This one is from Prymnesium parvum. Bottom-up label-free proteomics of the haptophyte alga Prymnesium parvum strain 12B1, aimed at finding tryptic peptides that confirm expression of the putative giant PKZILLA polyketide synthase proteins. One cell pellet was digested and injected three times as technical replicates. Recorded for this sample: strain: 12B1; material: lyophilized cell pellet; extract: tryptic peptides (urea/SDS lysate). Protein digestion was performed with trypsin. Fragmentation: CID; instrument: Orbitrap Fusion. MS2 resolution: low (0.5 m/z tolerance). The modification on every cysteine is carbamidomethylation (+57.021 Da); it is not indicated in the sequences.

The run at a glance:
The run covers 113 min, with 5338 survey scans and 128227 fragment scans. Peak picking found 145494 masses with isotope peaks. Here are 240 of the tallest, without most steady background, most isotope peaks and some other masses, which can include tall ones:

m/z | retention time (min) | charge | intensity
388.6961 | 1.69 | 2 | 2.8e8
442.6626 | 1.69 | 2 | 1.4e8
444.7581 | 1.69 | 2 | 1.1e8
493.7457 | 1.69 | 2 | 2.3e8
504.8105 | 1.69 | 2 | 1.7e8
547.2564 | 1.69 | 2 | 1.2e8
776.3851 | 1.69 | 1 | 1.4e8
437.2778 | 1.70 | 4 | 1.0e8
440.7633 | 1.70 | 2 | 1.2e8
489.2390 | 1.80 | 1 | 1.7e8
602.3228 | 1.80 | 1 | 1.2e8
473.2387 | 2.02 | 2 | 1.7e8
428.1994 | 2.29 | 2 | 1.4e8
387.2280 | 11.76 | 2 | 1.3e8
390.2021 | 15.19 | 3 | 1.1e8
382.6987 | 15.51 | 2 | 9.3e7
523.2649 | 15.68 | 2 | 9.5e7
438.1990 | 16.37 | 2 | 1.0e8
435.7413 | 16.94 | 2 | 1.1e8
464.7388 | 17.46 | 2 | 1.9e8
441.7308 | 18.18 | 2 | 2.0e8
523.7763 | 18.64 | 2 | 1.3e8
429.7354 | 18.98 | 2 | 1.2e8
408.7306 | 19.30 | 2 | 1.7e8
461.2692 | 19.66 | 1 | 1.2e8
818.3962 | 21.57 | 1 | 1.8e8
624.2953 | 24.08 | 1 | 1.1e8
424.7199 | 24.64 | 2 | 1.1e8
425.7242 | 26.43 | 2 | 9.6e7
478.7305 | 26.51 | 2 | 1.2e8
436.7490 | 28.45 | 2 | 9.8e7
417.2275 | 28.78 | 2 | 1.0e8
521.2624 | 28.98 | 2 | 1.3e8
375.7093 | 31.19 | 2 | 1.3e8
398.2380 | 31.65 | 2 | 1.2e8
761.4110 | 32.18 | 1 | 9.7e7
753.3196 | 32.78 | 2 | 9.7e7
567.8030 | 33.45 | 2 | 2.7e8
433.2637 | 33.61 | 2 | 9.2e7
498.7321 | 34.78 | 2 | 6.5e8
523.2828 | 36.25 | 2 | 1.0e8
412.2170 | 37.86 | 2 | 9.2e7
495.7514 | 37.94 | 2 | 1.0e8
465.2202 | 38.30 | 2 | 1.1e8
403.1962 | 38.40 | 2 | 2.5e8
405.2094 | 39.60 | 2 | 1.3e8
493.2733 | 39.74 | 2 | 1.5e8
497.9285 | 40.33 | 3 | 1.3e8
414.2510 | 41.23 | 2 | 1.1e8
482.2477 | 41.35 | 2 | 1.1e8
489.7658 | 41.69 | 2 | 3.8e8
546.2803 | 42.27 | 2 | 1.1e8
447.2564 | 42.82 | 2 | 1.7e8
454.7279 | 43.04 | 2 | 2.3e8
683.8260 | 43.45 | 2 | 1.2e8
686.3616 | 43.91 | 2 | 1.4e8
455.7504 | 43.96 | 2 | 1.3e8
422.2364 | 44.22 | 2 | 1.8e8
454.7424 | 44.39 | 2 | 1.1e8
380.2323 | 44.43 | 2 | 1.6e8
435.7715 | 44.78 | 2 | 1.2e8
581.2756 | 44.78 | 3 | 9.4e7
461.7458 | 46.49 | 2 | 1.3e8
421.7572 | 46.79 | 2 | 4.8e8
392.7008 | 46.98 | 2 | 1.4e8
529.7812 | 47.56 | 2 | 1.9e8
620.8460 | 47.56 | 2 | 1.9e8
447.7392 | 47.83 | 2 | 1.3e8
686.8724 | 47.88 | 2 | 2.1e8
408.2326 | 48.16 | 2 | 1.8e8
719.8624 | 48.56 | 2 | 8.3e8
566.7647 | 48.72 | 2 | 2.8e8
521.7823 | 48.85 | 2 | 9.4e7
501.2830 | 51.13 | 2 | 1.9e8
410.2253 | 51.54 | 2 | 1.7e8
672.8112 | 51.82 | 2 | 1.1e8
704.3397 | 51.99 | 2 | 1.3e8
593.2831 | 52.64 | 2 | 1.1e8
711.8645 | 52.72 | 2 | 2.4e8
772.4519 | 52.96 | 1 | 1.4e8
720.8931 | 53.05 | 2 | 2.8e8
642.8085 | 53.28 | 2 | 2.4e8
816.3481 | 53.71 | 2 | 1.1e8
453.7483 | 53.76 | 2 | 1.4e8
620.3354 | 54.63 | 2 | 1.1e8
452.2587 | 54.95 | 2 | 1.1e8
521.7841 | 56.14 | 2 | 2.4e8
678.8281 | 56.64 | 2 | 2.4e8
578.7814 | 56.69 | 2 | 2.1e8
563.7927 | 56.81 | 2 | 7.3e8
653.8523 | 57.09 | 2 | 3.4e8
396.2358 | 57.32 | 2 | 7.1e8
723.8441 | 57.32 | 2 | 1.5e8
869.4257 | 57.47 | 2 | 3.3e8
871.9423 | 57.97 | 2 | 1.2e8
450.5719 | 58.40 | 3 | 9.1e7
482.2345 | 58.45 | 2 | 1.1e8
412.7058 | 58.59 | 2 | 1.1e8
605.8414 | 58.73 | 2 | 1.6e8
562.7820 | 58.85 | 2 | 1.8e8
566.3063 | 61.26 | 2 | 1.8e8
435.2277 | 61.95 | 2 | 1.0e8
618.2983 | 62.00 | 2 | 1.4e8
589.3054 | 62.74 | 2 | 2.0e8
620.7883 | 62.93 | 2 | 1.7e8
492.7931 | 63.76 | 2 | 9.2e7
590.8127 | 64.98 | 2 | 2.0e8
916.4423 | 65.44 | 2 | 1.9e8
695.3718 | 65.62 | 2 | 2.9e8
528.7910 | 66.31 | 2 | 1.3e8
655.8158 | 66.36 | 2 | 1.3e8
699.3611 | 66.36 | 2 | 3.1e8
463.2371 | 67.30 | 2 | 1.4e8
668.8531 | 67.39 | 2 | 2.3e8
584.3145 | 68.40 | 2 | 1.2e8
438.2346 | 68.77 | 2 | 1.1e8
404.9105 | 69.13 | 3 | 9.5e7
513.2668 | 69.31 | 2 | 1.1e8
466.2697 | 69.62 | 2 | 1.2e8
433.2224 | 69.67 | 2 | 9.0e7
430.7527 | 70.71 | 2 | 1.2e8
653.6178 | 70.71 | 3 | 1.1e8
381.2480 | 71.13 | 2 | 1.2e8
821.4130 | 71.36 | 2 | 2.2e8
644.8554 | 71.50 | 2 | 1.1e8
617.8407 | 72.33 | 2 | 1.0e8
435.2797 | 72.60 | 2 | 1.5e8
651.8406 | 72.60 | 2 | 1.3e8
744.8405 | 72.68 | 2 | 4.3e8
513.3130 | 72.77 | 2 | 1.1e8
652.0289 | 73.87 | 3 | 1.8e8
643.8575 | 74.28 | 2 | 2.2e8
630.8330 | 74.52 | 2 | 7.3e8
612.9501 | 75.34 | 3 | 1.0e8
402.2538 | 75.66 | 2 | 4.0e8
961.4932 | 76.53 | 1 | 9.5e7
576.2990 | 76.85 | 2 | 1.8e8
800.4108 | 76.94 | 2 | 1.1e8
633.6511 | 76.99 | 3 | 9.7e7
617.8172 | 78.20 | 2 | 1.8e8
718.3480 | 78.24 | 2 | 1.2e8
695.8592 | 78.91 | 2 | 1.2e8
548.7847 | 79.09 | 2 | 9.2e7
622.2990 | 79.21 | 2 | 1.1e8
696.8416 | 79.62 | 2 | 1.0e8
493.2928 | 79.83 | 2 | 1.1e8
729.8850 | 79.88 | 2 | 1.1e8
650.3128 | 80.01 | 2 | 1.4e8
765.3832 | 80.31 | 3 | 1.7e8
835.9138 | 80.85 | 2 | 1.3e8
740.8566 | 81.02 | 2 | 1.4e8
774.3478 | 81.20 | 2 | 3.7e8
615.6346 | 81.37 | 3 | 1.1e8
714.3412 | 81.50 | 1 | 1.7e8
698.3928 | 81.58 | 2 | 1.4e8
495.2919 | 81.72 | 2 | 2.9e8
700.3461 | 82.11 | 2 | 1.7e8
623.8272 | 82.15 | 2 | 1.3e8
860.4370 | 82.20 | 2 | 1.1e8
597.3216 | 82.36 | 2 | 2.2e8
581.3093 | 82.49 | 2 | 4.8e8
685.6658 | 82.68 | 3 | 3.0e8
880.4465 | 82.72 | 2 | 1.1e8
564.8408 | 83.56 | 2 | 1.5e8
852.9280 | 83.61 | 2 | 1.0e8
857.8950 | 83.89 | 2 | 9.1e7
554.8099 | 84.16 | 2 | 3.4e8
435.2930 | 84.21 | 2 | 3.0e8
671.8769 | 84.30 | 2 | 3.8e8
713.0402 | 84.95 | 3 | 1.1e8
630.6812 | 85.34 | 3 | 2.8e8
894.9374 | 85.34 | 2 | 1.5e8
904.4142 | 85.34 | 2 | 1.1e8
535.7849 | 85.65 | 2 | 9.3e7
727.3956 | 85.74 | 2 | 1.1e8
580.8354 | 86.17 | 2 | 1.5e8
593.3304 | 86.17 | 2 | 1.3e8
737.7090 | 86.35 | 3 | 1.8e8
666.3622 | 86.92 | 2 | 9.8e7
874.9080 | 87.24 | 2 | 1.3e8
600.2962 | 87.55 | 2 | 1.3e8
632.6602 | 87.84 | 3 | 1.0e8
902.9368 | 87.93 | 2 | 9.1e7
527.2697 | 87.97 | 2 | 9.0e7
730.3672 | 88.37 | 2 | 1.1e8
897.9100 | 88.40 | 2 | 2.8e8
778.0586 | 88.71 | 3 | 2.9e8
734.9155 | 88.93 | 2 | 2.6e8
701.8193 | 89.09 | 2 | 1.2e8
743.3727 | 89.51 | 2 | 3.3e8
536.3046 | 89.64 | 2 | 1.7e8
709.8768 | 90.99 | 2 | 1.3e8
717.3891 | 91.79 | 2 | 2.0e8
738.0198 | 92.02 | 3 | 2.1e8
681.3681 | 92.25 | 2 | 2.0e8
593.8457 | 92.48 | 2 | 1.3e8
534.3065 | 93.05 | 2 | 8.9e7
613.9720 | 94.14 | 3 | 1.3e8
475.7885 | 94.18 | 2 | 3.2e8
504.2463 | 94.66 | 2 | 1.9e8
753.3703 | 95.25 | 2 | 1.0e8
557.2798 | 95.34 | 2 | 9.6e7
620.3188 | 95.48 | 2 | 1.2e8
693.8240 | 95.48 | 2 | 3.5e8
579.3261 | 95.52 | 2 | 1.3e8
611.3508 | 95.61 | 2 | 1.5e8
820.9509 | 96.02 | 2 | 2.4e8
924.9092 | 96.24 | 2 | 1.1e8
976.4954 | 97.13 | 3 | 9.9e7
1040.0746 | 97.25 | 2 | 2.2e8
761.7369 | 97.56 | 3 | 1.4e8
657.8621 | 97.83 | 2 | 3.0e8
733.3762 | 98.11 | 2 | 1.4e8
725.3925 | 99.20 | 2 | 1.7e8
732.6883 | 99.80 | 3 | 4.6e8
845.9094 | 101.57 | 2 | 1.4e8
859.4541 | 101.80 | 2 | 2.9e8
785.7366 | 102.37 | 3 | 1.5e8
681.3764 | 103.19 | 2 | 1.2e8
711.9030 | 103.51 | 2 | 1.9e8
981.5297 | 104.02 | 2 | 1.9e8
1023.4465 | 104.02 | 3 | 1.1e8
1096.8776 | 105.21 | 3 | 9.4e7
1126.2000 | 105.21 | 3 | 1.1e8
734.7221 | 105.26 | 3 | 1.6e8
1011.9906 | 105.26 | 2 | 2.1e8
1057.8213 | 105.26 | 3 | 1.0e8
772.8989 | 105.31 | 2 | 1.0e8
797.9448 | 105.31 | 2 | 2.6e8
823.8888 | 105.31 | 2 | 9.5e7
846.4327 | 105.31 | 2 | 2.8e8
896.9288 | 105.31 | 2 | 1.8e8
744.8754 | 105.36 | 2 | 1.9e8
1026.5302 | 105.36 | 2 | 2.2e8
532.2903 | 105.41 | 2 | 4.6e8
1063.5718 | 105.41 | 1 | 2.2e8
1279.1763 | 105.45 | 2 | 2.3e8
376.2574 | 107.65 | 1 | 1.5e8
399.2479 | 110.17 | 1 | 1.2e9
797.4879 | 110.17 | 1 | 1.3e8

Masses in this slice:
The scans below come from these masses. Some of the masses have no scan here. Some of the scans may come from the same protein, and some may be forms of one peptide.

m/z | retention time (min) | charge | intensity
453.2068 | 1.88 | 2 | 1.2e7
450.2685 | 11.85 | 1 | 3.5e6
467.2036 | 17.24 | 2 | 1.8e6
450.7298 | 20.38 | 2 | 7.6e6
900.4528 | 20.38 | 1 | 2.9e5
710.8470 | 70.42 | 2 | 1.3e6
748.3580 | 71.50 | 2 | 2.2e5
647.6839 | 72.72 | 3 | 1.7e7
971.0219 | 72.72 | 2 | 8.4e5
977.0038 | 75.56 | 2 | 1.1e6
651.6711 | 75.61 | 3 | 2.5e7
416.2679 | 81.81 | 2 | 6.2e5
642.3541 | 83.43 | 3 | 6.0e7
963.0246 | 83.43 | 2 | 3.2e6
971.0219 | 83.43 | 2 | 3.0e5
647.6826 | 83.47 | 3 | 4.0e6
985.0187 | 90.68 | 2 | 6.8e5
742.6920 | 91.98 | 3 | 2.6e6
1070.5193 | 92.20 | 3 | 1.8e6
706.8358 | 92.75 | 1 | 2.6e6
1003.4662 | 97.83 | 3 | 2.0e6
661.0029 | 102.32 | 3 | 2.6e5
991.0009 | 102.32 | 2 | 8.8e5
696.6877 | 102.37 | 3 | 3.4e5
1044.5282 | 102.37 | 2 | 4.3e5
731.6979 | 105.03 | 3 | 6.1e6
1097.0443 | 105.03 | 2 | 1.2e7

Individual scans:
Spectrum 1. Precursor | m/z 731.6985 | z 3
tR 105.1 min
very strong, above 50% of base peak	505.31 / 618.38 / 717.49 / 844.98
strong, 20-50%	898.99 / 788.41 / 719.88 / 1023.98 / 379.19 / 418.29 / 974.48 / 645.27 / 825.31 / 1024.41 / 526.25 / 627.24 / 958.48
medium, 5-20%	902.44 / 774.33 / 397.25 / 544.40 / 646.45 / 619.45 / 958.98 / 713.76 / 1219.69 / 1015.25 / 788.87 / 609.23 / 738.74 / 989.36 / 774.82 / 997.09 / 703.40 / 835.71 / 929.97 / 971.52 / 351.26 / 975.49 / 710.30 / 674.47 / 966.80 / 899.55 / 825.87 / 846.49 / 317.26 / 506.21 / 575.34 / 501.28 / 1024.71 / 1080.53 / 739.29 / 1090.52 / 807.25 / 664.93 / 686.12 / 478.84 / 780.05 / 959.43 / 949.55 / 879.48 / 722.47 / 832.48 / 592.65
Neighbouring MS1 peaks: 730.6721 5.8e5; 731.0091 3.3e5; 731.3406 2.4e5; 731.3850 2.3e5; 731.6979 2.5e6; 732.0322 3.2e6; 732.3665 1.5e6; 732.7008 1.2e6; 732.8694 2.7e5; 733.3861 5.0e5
Fragment assignments: y3 317.26, y4 418.29, y5 505.31, y6 618.38, y7 717.49, y8 846.49, y9 974.48, y13++ 710.30, y14++ 774.82, y16++ 898.99, y18++ 997.09, b4 397.25, b6 645.27, b7 774.33, b8 902.44, b10 1090.52, b11 1219.69, b12++ 674.47, b13++ 738.74, b14++ 788.41, b15++ 844.98, b19++ 1023.98, b4-H2O 379.19, b5-H2O 526.25, b16-H2O++ 879.48, b17-H2O++ 929.97, b18-H2O++ 958.48, y5 M+1 506.21, y6 M+1 619.45, y9 M+1 975.49
Best hit: EAPVFTEQSTEQEVLSTGIK - very high
From: ATP synthase subunit beta (AB1Y20_021215, A0AB34JI36)

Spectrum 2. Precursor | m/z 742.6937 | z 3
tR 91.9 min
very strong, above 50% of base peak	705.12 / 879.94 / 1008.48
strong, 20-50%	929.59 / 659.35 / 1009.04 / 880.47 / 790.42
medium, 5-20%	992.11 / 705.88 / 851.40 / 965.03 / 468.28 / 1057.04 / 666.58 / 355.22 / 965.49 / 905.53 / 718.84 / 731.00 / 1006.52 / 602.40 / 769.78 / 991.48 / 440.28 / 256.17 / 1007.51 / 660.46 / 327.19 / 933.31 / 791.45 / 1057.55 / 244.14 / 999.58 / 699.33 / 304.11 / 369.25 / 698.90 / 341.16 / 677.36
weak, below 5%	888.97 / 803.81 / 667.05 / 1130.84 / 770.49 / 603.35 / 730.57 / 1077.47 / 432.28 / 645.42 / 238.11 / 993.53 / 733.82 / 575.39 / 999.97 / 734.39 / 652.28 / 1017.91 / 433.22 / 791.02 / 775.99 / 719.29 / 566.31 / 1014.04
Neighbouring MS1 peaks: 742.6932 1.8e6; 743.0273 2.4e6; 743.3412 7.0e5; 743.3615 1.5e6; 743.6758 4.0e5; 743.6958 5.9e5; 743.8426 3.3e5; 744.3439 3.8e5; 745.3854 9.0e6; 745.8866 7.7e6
Fragment assignments: no assignments
Best hit: unknown

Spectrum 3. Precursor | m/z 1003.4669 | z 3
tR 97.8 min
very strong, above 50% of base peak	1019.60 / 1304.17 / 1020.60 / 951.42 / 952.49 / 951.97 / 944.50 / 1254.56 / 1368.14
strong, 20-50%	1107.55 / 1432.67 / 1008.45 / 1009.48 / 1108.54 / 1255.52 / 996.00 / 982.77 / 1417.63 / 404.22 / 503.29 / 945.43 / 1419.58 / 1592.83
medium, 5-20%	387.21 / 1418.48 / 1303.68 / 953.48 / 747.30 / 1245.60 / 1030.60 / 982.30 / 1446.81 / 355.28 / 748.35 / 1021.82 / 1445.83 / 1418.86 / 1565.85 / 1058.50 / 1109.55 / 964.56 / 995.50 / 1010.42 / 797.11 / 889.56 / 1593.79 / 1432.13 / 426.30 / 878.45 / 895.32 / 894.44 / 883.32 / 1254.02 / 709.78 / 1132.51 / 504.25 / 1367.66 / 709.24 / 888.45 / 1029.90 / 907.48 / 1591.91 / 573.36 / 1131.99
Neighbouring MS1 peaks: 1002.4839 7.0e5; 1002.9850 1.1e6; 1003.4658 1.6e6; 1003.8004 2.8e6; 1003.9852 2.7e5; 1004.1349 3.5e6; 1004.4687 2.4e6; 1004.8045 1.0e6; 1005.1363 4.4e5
Fragment assignments: y3 404.22, y4 503.29, y6 747.30, y7 894.44, y8 951.42, y9 1008.45, y10 1107.55, y11 1254.56, y12 1417.63, y17++ 995.50, b10 1019.60, b12 1245.60, b15 1591.91, b19++ 1029.90, b20++ 1058.50, b21++ 1131.99, b26++ 1432.13, y3-NH3 387.21, b9-H2O 888.45, b23++ or y22-H2O++ 1254.02, y10 M+1 1108.54, y11 M+1 1255.52, y12 M+1 1418.48
Best hit: ELLAGVHDALPEQAFYM[Oxidation]VGGM[Oxidation]DEVQEK - high
From: ATP synthase subunit beta (AB1Y20_021215, A0AB34JI36)

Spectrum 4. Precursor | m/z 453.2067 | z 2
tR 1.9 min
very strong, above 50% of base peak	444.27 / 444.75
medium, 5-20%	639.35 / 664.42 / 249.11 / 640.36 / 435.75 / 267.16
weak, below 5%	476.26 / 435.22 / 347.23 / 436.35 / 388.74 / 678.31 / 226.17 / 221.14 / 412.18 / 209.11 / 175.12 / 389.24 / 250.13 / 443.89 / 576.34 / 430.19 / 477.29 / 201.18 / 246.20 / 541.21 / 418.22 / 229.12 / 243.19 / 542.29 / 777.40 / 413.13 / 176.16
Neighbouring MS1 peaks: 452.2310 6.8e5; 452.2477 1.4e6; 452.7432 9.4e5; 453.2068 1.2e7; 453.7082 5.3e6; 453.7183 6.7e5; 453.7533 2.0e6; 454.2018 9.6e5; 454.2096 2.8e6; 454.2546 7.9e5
Fragment assignments: y1 175.12, y2 246.20, y3 347.23, y4 476.26, y5 639.35, y6++ 388.74, b2 267.16, b3 430.19, b2-H2O 249.11, b3-H2O 412.18, b4-H2O 541.21, p-H2O++ 444.27, b3-H2O M+1 413.13, y4 M+1 477.29, y5 M+1 640.36
Best hit: EHYETAR - very high
From: ATP synthase subunit beta (AB1Y20_021215, A0AB34JI36)

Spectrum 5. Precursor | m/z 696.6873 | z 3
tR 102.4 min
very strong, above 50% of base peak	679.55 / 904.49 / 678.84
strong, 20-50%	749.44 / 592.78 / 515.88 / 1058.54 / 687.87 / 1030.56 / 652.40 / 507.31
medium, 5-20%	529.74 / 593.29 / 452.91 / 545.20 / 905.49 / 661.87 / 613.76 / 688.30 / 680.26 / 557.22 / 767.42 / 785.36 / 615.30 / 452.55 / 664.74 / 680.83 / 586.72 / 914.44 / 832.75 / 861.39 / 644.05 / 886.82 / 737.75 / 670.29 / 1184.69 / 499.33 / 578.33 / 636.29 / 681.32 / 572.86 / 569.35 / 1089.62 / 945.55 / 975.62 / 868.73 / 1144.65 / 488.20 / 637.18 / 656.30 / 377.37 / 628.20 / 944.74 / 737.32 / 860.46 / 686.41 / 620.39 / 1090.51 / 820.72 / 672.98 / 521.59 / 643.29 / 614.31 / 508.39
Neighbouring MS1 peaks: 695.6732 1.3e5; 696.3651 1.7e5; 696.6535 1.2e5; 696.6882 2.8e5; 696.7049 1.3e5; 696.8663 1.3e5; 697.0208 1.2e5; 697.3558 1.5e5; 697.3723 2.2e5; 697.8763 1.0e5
Fragment assignments: y3 377.37, y7 904.49, y7++ 452.91, y9 1089.62, y9++ 545.20, y11++ 652.40, y13++ 737.32, y17++ 944.74, b6 615.30, b7 686.41, b8 785.36, b11++ 557.22, b12 1184.69, b12++ 592.78, y11-H2O++ 643.29, b8-H2O 767.42, y4-H2O or y8++ 488.20, y7 M+1 905.49, y9 M+1 1090.51
Best hit: LSTALEAVTINAPDWETTR - very high
From: Phospholipid/glycerol acyltransferase domain-containing protein (AB1Y20_009059, A0AB34JZN5)

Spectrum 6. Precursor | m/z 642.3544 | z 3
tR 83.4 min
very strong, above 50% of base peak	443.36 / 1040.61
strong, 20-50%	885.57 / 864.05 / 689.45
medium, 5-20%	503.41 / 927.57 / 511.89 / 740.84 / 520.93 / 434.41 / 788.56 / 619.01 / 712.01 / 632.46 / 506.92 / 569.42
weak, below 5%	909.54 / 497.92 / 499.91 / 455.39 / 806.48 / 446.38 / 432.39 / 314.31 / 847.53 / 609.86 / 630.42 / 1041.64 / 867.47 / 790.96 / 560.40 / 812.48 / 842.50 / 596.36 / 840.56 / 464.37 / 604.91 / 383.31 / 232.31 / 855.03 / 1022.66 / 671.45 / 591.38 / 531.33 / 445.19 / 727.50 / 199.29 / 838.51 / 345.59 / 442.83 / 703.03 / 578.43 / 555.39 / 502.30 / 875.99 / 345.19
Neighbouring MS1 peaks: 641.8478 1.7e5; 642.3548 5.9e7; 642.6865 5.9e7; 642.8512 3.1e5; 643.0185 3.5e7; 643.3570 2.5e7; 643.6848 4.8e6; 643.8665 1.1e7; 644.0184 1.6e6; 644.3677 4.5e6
Fragment assignments: y4 446.38, y5 503.41, y6 632.46, y7 689.45, y8 788.56, y9 885.57, y9++ 443.36, y10++ 499.91, y16++ 806.48, y17++ 864.05, b3 314.31, b6 630.42, b9 927.57, b10 1040.61, b10++ 520.93, b11++ 569.42, b12++ 619.01, b14++ 712.01, b16++ 790.96, b17++ 847.53, y9-H2O++ 434.41, b9-H2O 909.54, b9-H2O++ 455.39, b10-H2O++ 511.89, b11-H2O++ 560.40, b15++ or y15++ 740.84, b10 M+1 1041.64
Best hit: VVDMGKPISIPVGEGTLGR - very high
From: ATP synthase subunit beta (AB1Y20_021215, A0AB34JI36)

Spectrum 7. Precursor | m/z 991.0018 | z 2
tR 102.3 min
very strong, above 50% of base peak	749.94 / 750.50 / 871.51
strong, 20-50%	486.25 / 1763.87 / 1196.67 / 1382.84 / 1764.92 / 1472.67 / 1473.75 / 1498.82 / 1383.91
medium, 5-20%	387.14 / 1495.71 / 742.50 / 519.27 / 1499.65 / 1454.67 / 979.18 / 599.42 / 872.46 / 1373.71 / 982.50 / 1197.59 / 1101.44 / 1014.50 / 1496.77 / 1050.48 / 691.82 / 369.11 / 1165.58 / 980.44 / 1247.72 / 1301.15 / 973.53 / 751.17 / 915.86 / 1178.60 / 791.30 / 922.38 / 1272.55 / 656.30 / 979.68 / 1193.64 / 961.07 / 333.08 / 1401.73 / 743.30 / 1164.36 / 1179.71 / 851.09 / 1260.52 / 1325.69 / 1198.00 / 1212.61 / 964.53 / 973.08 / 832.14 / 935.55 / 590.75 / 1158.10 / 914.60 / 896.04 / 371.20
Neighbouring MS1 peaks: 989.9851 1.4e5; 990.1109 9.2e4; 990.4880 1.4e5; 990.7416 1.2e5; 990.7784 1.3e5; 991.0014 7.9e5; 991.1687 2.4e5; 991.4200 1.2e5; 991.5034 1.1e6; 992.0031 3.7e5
Fragment assignments: y3 333.08, y7 742.50, y8 871.51, y11 1196.67, y12 1325.69, y13 1382.84, y13++ 691.82, y14 1495.71, b3 387.14, b4 486.25, b5 599.42, b6 656.30, b16 1763.87, y11-H2O 1178.60, b3-H2O 369.11, y7 M+1 743.30, y8 M+1 872.46, y11 M+1 1197.59, y13 M+1 1383.91, y14 M+1 1496.77, b16 M+1 1764.92
Best hit: [Formyl]-IMNVIGEPIDERGPVDAK - high
From: ATP synthase subunit beta (AB1Y20_021215, A0AB34JI36)

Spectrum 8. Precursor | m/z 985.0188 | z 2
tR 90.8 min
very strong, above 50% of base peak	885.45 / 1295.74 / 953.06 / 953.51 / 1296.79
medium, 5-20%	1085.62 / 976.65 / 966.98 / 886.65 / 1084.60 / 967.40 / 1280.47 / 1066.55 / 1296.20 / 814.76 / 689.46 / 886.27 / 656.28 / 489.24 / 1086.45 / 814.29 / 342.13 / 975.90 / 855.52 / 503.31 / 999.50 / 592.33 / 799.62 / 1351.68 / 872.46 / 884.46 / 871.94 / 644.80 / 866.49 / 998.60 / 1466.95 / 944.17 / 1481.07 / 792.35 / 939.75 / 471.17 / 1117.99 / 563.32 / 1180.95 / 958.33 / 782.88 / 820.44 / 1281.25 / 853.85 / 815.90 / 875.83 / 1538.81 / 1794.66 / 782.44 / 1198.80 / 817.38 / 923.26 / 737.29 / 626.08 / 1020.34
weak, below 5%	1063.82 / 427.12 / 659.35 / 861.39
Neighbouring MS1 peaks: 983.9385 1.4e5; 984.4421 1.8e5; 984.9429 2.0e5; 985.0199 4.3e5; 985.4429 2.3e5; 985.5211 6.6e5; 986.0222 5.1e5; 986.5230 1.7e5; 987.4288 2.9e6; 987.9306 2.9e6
Compared with scan 6, the neutral mass is about 43.98 Da heavier. The peaks in common include that scan's y5, y7 and y9. Shifted by that mass: scan 6's b10 to 1084.60.
Fragment assignments: y5 503.31, y7 689.46, y9 885.45, y10 998.60, y11 1085.62, y12 1198.80, y13 1295.74, y16++ 814.76, y17++ 871.94, b3 342.13, b4 489.24, b8 884.46, b10 1084.60, b4-H2O 471.17, b6-H2O 656.28, b8-H2O 866.49, b9-H2O 953.51, b10-H2O 1066.55, p-H2O++ 975.90, y9 M+1 886.27, y11 M+1 1086.45
Best hit: [Formyl]-VVDM[Oxidation]GKPISIPVGEGTLGR - high
From: ATP synthase subunit beta (AB1Y20_021215, A0AB34JI36)

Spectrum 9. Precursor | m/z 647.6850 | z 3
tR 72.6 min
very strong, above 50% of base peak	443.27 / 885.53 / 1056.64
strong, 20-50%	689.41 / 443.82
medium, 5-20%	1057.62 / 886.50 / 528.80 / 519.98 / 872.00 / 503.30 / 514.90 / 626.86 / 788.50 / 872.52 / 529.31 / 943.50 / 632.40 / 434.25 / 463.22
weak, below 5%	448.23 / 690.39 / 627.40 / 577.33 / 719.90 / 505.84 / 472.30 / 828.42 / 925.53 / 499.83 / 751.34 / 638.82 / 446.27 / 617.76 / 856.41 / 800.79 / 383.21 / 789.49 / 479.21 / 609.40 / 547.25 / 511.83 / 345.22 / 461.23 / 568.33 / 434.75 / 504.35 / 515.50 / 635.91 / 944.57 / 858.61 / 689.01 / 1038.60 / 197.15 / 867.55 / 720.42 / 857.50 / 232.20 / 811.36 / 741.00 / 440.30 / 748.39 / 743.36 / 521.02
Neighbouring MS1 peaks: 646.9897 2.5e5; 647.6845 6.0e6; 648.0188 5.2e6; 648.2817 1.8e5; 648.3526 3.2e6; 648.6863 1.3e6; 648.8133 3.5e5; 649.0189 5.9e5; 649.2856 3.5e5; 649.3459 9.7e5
Relative to scan 6, this peptide measures about 15.99 Da heavier. The peaks in common include that scan's y4, y5, y6, y7, y8, y9 and y10++. Shifted by that mass, divided by the ion's charge: that scan's b9 to 943.50, b10 to 1056.64, b10++ to 528.80, b11++ to 577.33, b12++ to 626.86.
Fragment assignments: y2 232.20, y4 446.27, y5 503.30, y6 632.40, y7 689.41, y8 788.50, y9 885.53, y10++ 499.83, y17++ 872.00, b4 461.23, b8 856.41, b9 943.50, b9++ 472.30, b10 1056.64, b10++ 528.80, b11++ 577.33, b12++ 626.86, b14++ 719.90, b9-H2O 925.53, b10-H2O++ 519.98, y9++ or b4-H2O 443.27, y5 M+1 504.35, y7 M+1 690.39, y8 M+1 789.49, b8 M+1 857.50, y9 M+1 886.50, b9 M+1 944.57, b10 M+1 1057.62
Best hit: VVDM[Oxidation]GKPISIPVGEGTLGR - very high
From: ATP synthase subunit beta (AB1Y20_021215, A0AB34JI36)

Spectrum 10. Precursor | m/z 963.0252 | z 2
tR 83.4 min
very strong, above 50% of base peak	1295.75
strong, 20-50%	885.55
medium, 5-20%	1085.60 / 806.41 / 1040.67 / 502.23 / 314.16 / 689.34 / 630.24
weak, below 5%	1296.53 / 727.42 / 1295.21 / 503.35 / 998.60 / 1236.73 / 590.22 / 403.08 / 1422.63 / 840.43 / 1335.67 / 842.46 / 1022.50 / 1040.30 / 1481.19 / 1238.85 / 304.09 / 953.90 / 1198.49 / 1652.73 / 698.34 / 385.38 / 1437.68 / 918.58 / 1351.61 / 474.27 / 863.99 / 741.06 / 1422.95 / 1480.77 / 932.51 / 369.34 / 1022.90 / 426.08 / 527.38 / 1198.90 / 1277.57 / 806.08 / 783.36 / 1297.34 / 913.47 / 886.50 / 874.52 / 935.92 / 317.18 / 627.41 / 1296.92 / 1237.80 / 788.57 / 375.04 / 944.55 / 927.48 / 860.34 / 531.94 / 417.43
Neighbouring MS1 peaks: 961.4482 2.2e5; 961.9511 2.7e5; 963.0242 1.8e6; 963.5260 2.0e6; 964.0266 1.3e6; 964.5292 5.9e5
Same neutral mass as scan 6, in a different charge state and at about the same time. Recurring here: that scan's b3, b6, b9, b10, y5, y7, y9 and y16++.
Fragment assignments: y5 503.35, y7 689.34, y9 885.55, y10 998.60, y11 1085.60, y13 1295.75, y16++ 806.41, b3 314.16, b5 502.23, b6 630.24, b7 727.42, b8 840.43, b9 927.48, b10 1040.67, b12 1236.73, b10-H2O 1022.50, p-H2O++ 953.90, y9 M+1 886.50, b12 M+1 1237.80
Best hit: VVDMGKPISIPVGEGTLGR - very high
From: ATP synthase subunit beta (AB1Y20_021215, A0AB34JI36)

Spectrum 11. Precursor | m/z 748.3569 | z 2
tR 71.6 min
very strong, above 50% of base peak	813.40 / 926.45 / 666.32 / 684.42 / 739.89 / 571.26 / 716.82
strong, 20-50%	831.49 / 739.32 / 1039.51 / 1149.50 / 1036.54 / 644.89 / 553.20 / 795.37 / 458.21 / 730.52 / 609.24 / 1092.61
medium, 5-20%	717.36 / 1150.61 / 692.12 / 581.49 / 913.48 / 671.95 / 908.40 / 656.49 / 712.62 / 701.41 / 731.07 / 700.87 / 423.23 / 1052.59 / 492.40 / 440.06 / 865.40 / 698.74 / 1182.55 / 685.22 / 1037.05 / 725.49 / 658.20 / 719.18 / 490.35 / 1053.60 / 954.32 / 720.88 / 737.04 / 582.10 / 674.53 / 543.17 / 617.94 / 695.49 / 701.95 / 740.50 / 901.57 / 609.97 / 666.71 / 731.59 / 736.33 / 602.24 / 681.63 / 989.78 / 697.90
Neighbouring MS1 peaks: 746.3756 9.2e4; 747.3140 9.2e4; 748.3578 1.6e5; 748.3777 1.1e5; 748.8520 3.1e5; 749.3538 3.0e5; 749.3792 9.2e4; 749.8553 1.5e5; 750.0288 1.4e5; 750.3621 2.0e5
Fragment assignments: y4 490.35, y7 795.37, y8 908.40, y10 1092.61, y11 1149.50, b7 701.41, b6-NH3 571.26, p-H2O++ 739.32, y11 M+1 1150.61
Best hit: AFQGPSLYAADEAR - high
From: peptidylprolyl isomerase (AB1Y20_000336, A0AB34K5K4)

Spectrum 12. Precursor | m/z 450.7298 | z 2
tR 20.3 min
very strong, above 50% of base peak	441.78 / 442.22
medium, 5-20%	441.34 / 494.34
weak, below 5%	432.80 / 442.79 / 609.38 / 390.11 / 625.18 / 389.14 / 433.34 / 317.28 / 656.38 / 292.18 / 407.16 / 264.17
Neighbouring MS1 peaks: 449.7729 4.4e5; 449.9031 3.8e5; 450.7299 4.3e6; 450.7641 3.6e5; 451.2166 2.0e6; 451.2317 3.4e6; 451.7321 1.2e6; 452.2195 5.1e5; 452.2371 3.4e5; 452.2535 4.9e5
Fragment assignments: y4 494.34, y5 609.38, p-H2O++ 441.78
Best hit: QYDPIHK - high
From: ATP synthase subunit beta (AB1Y20_021215, A0AB34JI36)

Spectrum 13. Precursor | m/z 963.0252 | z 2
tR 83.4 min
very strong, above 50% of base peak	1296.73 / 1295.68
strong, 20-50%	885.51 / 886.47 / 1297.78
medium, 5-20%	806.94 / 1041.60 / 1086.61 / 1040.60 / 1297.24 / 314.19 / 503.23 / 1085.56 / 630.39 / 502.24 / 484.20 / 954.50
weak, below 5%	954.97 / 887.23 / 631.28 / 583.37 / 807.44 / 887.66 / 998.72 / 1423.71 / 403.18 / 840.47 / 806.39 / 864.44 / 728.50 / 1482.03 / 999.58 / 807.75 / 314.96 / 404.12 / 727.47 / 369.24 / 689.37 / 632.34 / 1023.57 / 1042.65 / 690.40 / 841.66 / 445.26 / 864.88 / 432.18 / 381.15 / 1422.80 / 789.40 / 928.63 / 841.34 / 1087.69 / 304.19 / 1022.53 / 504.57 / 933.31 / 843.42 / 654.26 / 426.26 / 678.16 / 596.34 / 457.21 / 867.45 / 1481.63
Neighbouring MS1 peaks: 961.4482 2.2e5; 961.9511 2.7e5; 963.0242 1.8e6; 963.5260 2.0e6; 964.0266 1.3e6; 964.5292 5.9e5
Same precursor as scan 10 and at about the same time. The peaks in common include that scan's b8, b10, y5, y7, y9, y10, y11 and y13.
Fragment assignments: y5 503.23, y6 632.34, y7 689.37, y9 885.51, y10 998.72, y11 1085.56, y13 1295.68, y14 1423.71, y16++ 806.94, b3 314.19, b4 445.26, b5 502.24, b6 630.39, b7 727.47, b8 840.47, b10 1040.60, b14 1422.80, y9-H2O 867.45, b5-H2O 484.20, b10-H2O 1022.53, b10-NH3 1023.57, b8 M+1 841.34, y10 M+1 999.58
Best hit: VVDMGKPISIPVGEGTLGR - very high
From: ATP synthase subunit beta (AB1Y20_021215, A0AB34JI36)

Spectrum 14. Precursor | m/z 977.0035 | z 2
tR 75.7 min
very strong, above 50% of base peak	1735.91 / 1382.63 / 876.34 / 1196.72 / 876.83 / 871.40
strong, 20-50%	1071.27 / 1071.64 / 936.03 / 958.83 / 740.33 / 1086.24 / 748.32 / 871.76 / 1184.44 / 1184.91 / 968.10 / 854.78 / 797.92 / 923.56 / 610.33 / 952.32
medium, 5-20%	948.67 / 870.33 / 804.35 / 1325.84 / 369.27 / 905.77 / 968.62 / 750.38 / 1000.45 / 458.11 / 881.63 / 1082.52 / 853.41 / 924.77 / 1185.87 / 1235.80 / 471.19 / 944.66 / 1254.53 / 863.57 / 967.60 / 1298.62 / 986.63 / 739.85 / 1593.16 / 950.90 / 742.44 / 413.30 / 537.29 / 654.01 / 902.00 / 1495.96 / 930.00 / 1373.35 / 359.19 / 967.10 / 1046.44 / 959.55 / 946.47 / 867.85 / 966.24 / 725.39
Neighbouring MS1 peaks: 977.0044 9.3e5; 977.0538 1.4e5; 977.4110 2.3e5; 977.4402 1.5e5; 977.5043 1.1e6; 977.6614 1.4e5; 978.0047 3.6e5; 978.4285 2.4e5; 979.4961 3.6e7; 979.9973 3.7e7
Compared with scan 7, this peptide measures about 28.00 Da lighter. Shared peaks include that scan's y7, y8, y11, y12, y13 and y14. Moved by the same mass: scan 7's b3 to 359.19, b4 to 458.11, b16 to 1735.91.
Fragment assignments: y7 742.44, y8 871.40, y9 986.63, y11 1196.72, y12 1325.84, y13 1382.63, y14 1495.96, y15++ 797.92, b3 359.19, b4 458.11, b9 967.60, b10 1082.52, b16 1735.91, y7-NH3 725.39, y8-H2O 853.41, b6-H2O 610.33, b7-NH3 740.33, p-H2O++ 968.10
Best hit: IMNVIGEPIDERGPVDAK - very high
From: ATP synthase subunit beta (AB1Y20_021215, A0AB34JI36)

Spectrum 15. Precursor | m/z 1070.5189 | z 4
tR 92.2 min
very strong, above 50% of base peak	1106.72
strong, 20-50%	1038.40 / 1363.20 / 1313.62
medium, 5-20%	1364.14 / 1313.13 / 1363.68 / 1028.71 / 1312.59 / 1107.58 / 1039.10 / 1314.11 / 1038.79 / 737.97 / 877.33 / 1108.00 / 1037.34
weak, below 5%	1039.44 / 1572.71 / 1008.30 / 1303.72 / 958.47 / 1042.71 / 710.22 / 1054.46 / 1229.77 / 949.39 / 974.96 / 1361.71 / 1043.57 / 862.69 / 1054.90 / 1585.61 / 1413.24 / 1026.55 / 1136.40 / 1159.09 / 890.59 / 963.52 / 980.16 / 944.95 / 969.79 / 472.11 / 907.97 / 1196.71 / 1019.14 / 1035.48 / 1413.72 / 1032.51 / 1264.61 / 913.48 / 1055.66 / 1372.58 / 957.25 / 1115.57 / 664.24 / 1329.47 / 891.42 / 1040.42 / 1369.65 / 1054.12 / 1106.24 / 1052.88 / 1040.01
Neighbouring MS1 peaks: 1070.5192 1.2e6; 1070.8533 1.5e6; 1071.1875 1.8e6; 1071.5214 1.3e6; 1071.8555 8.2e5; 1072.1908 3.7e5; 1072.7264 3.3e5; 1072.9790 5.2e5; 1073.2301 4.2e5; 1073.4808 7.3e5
Fragment assignments: no assignments
Best hit: unknown

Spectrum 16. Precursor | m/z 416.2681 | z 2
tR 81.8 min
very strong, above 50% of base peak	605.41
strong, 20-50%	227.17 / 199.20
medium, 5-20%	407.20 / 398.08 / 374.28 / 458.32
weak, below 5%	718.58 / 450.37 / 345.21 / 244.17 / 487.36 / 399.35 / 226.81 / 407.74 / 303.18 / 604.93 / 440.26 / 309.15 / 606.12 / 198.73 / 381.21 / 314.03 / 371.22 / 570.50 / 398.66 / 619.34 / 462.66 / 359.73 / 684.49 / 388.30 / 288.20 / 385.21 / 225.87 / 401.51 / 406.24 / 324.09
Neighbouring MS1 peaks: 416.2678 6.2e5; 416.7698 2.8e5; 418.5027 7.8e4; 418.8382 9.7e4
Fragment assignments: y2 244.17, y3 345.21, y4 458.32, y5 605.41, y5++ 303.18, y6 718.58, b2 227.17, b3 374.28, b4 487.36, a2 199.20, p-H2O++ 407.20
Best hit: LLFLTPK - very high
From: Phospholipid/glycerol acyltransferase domain-containing protein (AB1Y20_009059, A0AB34JZN5)

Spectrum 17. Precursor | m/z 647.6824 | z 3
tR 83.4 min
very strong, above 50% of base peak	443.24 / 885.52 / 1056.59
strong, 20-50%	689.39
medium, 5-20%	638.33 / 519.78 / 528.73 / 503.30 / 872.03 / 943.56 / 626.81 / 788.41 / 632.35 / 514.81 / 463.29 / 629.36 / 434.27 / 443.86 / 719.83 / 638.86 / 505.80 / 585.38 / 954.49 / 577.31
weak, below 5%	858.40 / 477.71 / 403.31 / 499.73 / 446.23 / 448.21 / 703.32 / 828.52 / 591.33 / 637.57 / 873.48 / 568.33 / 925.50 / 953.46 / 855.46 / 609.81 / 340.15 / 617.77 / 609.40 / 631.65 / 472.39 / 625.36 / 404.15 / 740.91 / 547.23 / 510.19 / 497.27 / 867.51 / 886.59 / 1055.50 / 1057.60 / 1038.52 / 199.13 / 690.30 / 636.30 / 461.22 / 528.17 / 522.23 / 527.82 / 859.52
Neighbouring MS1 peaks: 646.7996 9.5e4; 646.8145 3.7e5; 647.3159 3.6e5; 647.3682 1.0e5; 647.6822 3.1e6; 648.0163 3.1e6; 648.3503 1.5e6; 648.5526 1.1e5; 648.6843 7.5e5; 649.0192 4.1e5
The same precursor as scan 9, but 11 min later. Shared peaks include scan 9's b12++, y4, y5, y6, y7, y8, y9 and y17++.
Fragment assignments: y4 446.23, y5 503.30, y6 632.35, y7 689.39, y8 788.41, y9 885.52, y15++ 740.91, y17++ 872.03, b2 199.13, b4 461.22, b9 943.56, b9++ 472.39, b10 1056.59, b10++ 528.73, b11++ 577.31, b12++ 626.81, b17++ 855.46, y9-H2O 867.51, b6-NH3 629.36, b9-H2O 925.50, b10-H2O++ 519.78, y9++ or b4-H2O 443.24, y7 M+1 690.30, y9 M+1 886.59, b10 M+1 1057.60
Best hit: VVDM[Oxidation]GKPISIPVGEGTLGR - very high
From: ATP synthase subunit beta (AB1Y20_021215, A0AB34JI36)

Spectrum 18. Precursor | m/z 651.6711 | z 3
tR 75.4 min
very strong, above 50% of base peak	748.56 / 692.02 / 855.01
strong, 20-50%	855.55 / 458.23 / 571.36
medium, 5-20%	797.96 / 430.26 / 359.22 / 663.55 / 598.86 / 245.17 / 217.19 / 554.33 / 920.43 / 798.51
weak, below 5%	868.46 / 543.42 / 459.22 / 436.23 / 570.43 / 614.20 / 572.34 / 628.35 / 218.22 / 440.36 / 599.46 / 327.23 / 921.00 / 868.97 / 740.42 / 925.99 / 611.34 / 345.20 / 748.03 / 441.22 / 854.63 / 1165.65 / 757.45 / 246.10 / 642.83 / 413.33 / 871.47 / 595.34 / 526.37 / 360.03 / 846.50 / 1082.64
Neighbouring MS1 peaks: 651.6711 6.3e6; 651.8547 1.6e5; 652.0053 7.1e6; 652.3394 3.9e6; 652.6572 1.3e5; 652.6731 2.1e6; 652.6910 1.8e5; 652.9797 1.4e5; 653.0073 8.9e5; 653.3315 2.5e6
Same neutral mass as scan 14, in a different charge state and at about the same time. The peaks in common include that scan's b3, b4, b10, y8 and y15++.
Fragment assignments: y8 871.47, y8++ 436.23, y11++ 598.86, y12++ 663.55, y13++ 692.02, y14++ 748.56, y15++ 797.96, y16++ 855.01, y17++ 920.43, b2 245.17, b3 359.22, b4 458.23, b5 571.36, b6 628.35, b7 757.45, b10 1082.64, b16++ 868.46, b4-H2O 440.36, b5-NH3 554.33, b6-NH3 611.34, b7-NH3 740.42, a2 217.19, a4 430.26, a5 543.42, b3 M+1 360.03, b4 M+1 459.22, b5 M+1 572.34
Best hit: IMNVIGEPIDERGPVDAK - very high
From: ATP synthase subunit beta (AB1Y20_021215, A0AB34JI36)

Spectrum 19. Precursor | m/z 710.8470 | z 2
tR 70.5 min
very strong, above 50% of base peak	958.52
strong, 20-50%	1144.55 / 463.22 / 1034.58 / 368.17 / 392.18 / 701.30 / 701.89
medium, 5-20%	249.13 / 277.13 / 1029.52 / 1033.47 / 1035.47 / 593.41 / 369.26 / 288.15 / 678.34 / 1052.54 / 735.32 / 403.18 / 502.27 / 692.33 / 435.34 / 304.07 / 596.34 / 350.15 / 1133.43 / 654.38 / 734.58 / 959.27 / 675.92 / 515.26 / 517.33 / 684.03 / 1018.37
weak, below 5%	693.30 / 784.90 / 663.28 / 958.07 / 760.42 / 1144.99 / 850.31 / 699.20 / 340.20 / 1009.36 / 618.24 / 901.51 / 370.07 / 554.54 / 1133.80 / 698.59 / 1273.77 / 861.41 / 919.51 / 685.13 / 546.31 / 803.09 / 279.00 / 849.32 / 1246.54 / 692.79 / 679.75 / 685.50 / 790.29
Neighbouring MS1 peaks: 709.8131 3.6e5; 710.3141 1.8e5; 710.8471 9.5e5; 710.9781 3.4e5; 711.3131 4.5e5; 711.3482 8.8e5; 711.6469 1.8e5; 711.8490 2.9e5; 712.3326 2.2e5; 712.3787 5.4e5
Fragment assignments: y2 288.15, y3 403.18, y4 502.27, y6 760.42, y7 861.41, y8 958.52, y9 1029.52, y9++ 515.26, y10 1144.55, y11++ 654.38, b2 277.13, b3 392.18, b4 463.22, b7 790.29, b8 919.51, b9 1018.37, b10 1133.43, b11 1246.54, b8-H2O 901.51, a2 249.13, p-H2O++ 701.89
Best hit: IYDAPTEEVDLR - very high
From: PH domain-containing protein (AB1Y20_018498, A0AB34JS34)

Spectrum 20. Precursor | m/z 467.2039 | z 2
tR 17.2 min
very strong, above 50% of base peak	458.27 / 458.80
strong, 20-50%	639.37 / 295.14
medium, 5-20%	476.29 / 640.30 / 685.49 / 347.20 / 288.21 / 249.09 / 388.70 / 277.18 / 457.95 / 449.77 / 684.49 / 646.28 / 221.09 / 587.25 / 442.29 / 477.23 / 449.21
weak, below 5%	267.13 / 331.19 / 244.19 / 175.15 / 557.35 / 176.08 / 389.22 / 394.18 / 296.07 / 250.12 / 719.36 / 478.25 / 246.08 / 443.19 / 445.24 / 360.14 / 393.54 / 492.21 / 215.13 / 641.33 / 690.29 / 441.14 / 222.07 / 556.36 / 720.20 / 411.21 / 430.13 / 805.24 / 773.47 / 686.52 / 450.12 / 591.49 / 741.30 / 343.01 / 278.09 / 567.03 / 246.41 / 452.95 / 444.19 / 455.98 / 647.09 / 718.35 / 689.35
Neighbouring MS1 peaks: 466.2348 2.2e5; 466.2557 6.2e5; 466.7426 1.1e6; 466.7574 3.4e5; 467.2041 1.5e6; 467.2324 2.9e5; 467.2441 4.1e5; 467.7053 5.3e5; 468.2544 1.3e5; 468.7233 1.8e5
Compared with scan 4, this peptide measures about 27.99 Da heavier. Shared peaks include that scan's y1, y2, y3, y4, y5 and y6++. Shifted by that mass: scan 4's b2 to 295.14.
Fragment assignments: y1 175.15, y2 246.08, y3 347.20, y4 476.29, y5 639.37, y6++ 388.70, b2 295.14, b4 587.25, b2-H2O 277.18, a2 267.13, y4 M+1 477.23, y5 M+1 640.30
Best hit: [Formyl]-EHYETAR - high
From: ATP synthase subunit beta (AB1Y20_021215, A0AB34JI36)

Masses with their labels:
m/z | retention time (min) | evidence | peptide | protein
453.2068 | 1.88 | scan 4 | EHYETAR | ATP synthase subunit beta (A0AB34JI36)
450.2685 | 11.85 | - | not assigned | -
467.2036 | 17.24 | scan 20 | [Formyl]-EHYETAR | ATP synthase subunit beta (A0AB34JI36)
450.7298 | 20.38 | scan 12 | QYDPIHK | ATP synthase subunit beta (A0AB34JI36)
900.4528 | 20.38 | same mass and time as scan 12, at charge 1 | QYDPIHK | ATP synthase subunit beta (A0AB34JI36)
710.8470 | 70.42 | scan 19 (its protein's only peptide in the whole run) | IYDAPTEEVDLR | PH domain-containing protein (A0AB34JS34) (rests on one peptide)
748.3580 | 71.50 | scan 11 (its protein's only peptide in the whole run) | AFQGPSLYAADEAR | peptidylprolyl isomerase (A0AB34K5K4) (rests on one peptide)
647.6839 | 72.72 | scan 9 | VVDM[Oxidation]GKPISIPVGEGTLGR | ATP synthase subunit beta (A0AB34JI36)
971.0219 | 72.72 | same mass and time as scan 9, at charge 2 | VVDM[Oxidation]GKPISIPVGEGTLGR | ATP synthase subunit beta (A0AB34JI36)
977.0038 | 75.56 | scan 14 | IMNVIGEPIDERGPVDAK | ATP synthase subunit beta (A0AB34JI36)
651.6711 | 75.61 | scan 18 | IMNVIGEPIDERGPVDAK | ATP synthase subunit beta (A0AB34JI36)
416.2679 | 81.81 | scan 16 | LLFLTPK | Phospholipid/glycerol acyltransferase domain-containing protein (A0AB34JZN5)
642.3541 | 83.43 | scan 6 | VVDMGKPISIPVGEGTLGR | ATP synthase subunit beta (A0AB34JI36)
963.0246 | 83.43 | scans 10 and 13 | VVDMGKPISIPVGEGTLGR | ATP synthase subunit beta (A0AB34JI36)
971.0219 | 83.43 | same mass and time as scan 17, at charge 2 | VVDM[Oxidation]GKPISIPVGEGTLGR | ATP synthase subunit beta (A0AB34JI36)
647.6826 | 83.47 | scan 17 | VVDM[Oxidation]GKPISIPVGEGTLGR | ATP synthase subunit beta (A0AB34JI36)
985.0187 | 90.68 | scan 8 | [Formyl]-VVDM[Oxidation]GKPISIPVGEGTLGR | ATP synthase subunit beta (A0AB34JI36)
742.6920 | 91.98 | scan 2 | not assigned | -
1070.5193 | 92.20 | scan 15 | not assigned | -
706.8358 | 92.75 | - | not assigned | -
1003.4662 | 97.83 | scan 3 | ELLAGVHDALPEQAFYM[Oxidation]VGGM[Oxidation]DEVQEK | ATP synthase subunit beta (A0AB34JI36)
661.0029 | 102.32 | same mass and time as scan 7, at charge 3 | [Formyl]-IMNVIGEPIDERGPVDAK | ATP synthase subunit beta (A0AB34JI36)
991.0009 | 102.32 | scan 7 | [Formyl]-IMNVIGEPIDERGPVDAK | ATP synthase subunit beta (A0AB34JI36)
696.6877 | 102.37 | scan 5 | LSTALEAVTINAPDWETTR | Phospholipid/glycerol acyltransferase domain-containing protein (A0AB34JZN5)
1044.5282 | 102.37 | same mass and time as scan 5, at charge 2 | LSTALEAVTINAPDWETTR | Phospholipid/glycerol acyltransferase domain-containing protein (A0AB34JZN5)
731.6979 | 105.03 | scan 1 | EAPVFTEQSTEQEVLSTGIK | ATP synthase subunit beta (A0AB34JI36)
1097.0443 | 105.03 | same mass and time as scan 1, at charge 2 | EAPVFTEQSTEQEVLSTGIK | ATP synthase subunit beta (A0AB34JI36)

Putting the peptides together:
- Scans 1, 3, 4, 6, 7, 8, 9, 10, 12, 13, 14, 17, 18 and 20: 6 peptides of ATP synthase subunit beta (AB1Y20_021215, A0AB34JI36). These scans cover residues 101-164, 391-397 and 468-494 of its 504 residues.
- Scans 5 and 16: 2 peptides of Phospholipid/glycerol acyltransferase domain-containing protein (AB1Y20_009059, A0AB34JZN5). These scans cover residues 219-237 and 427-433 of its 516 residues.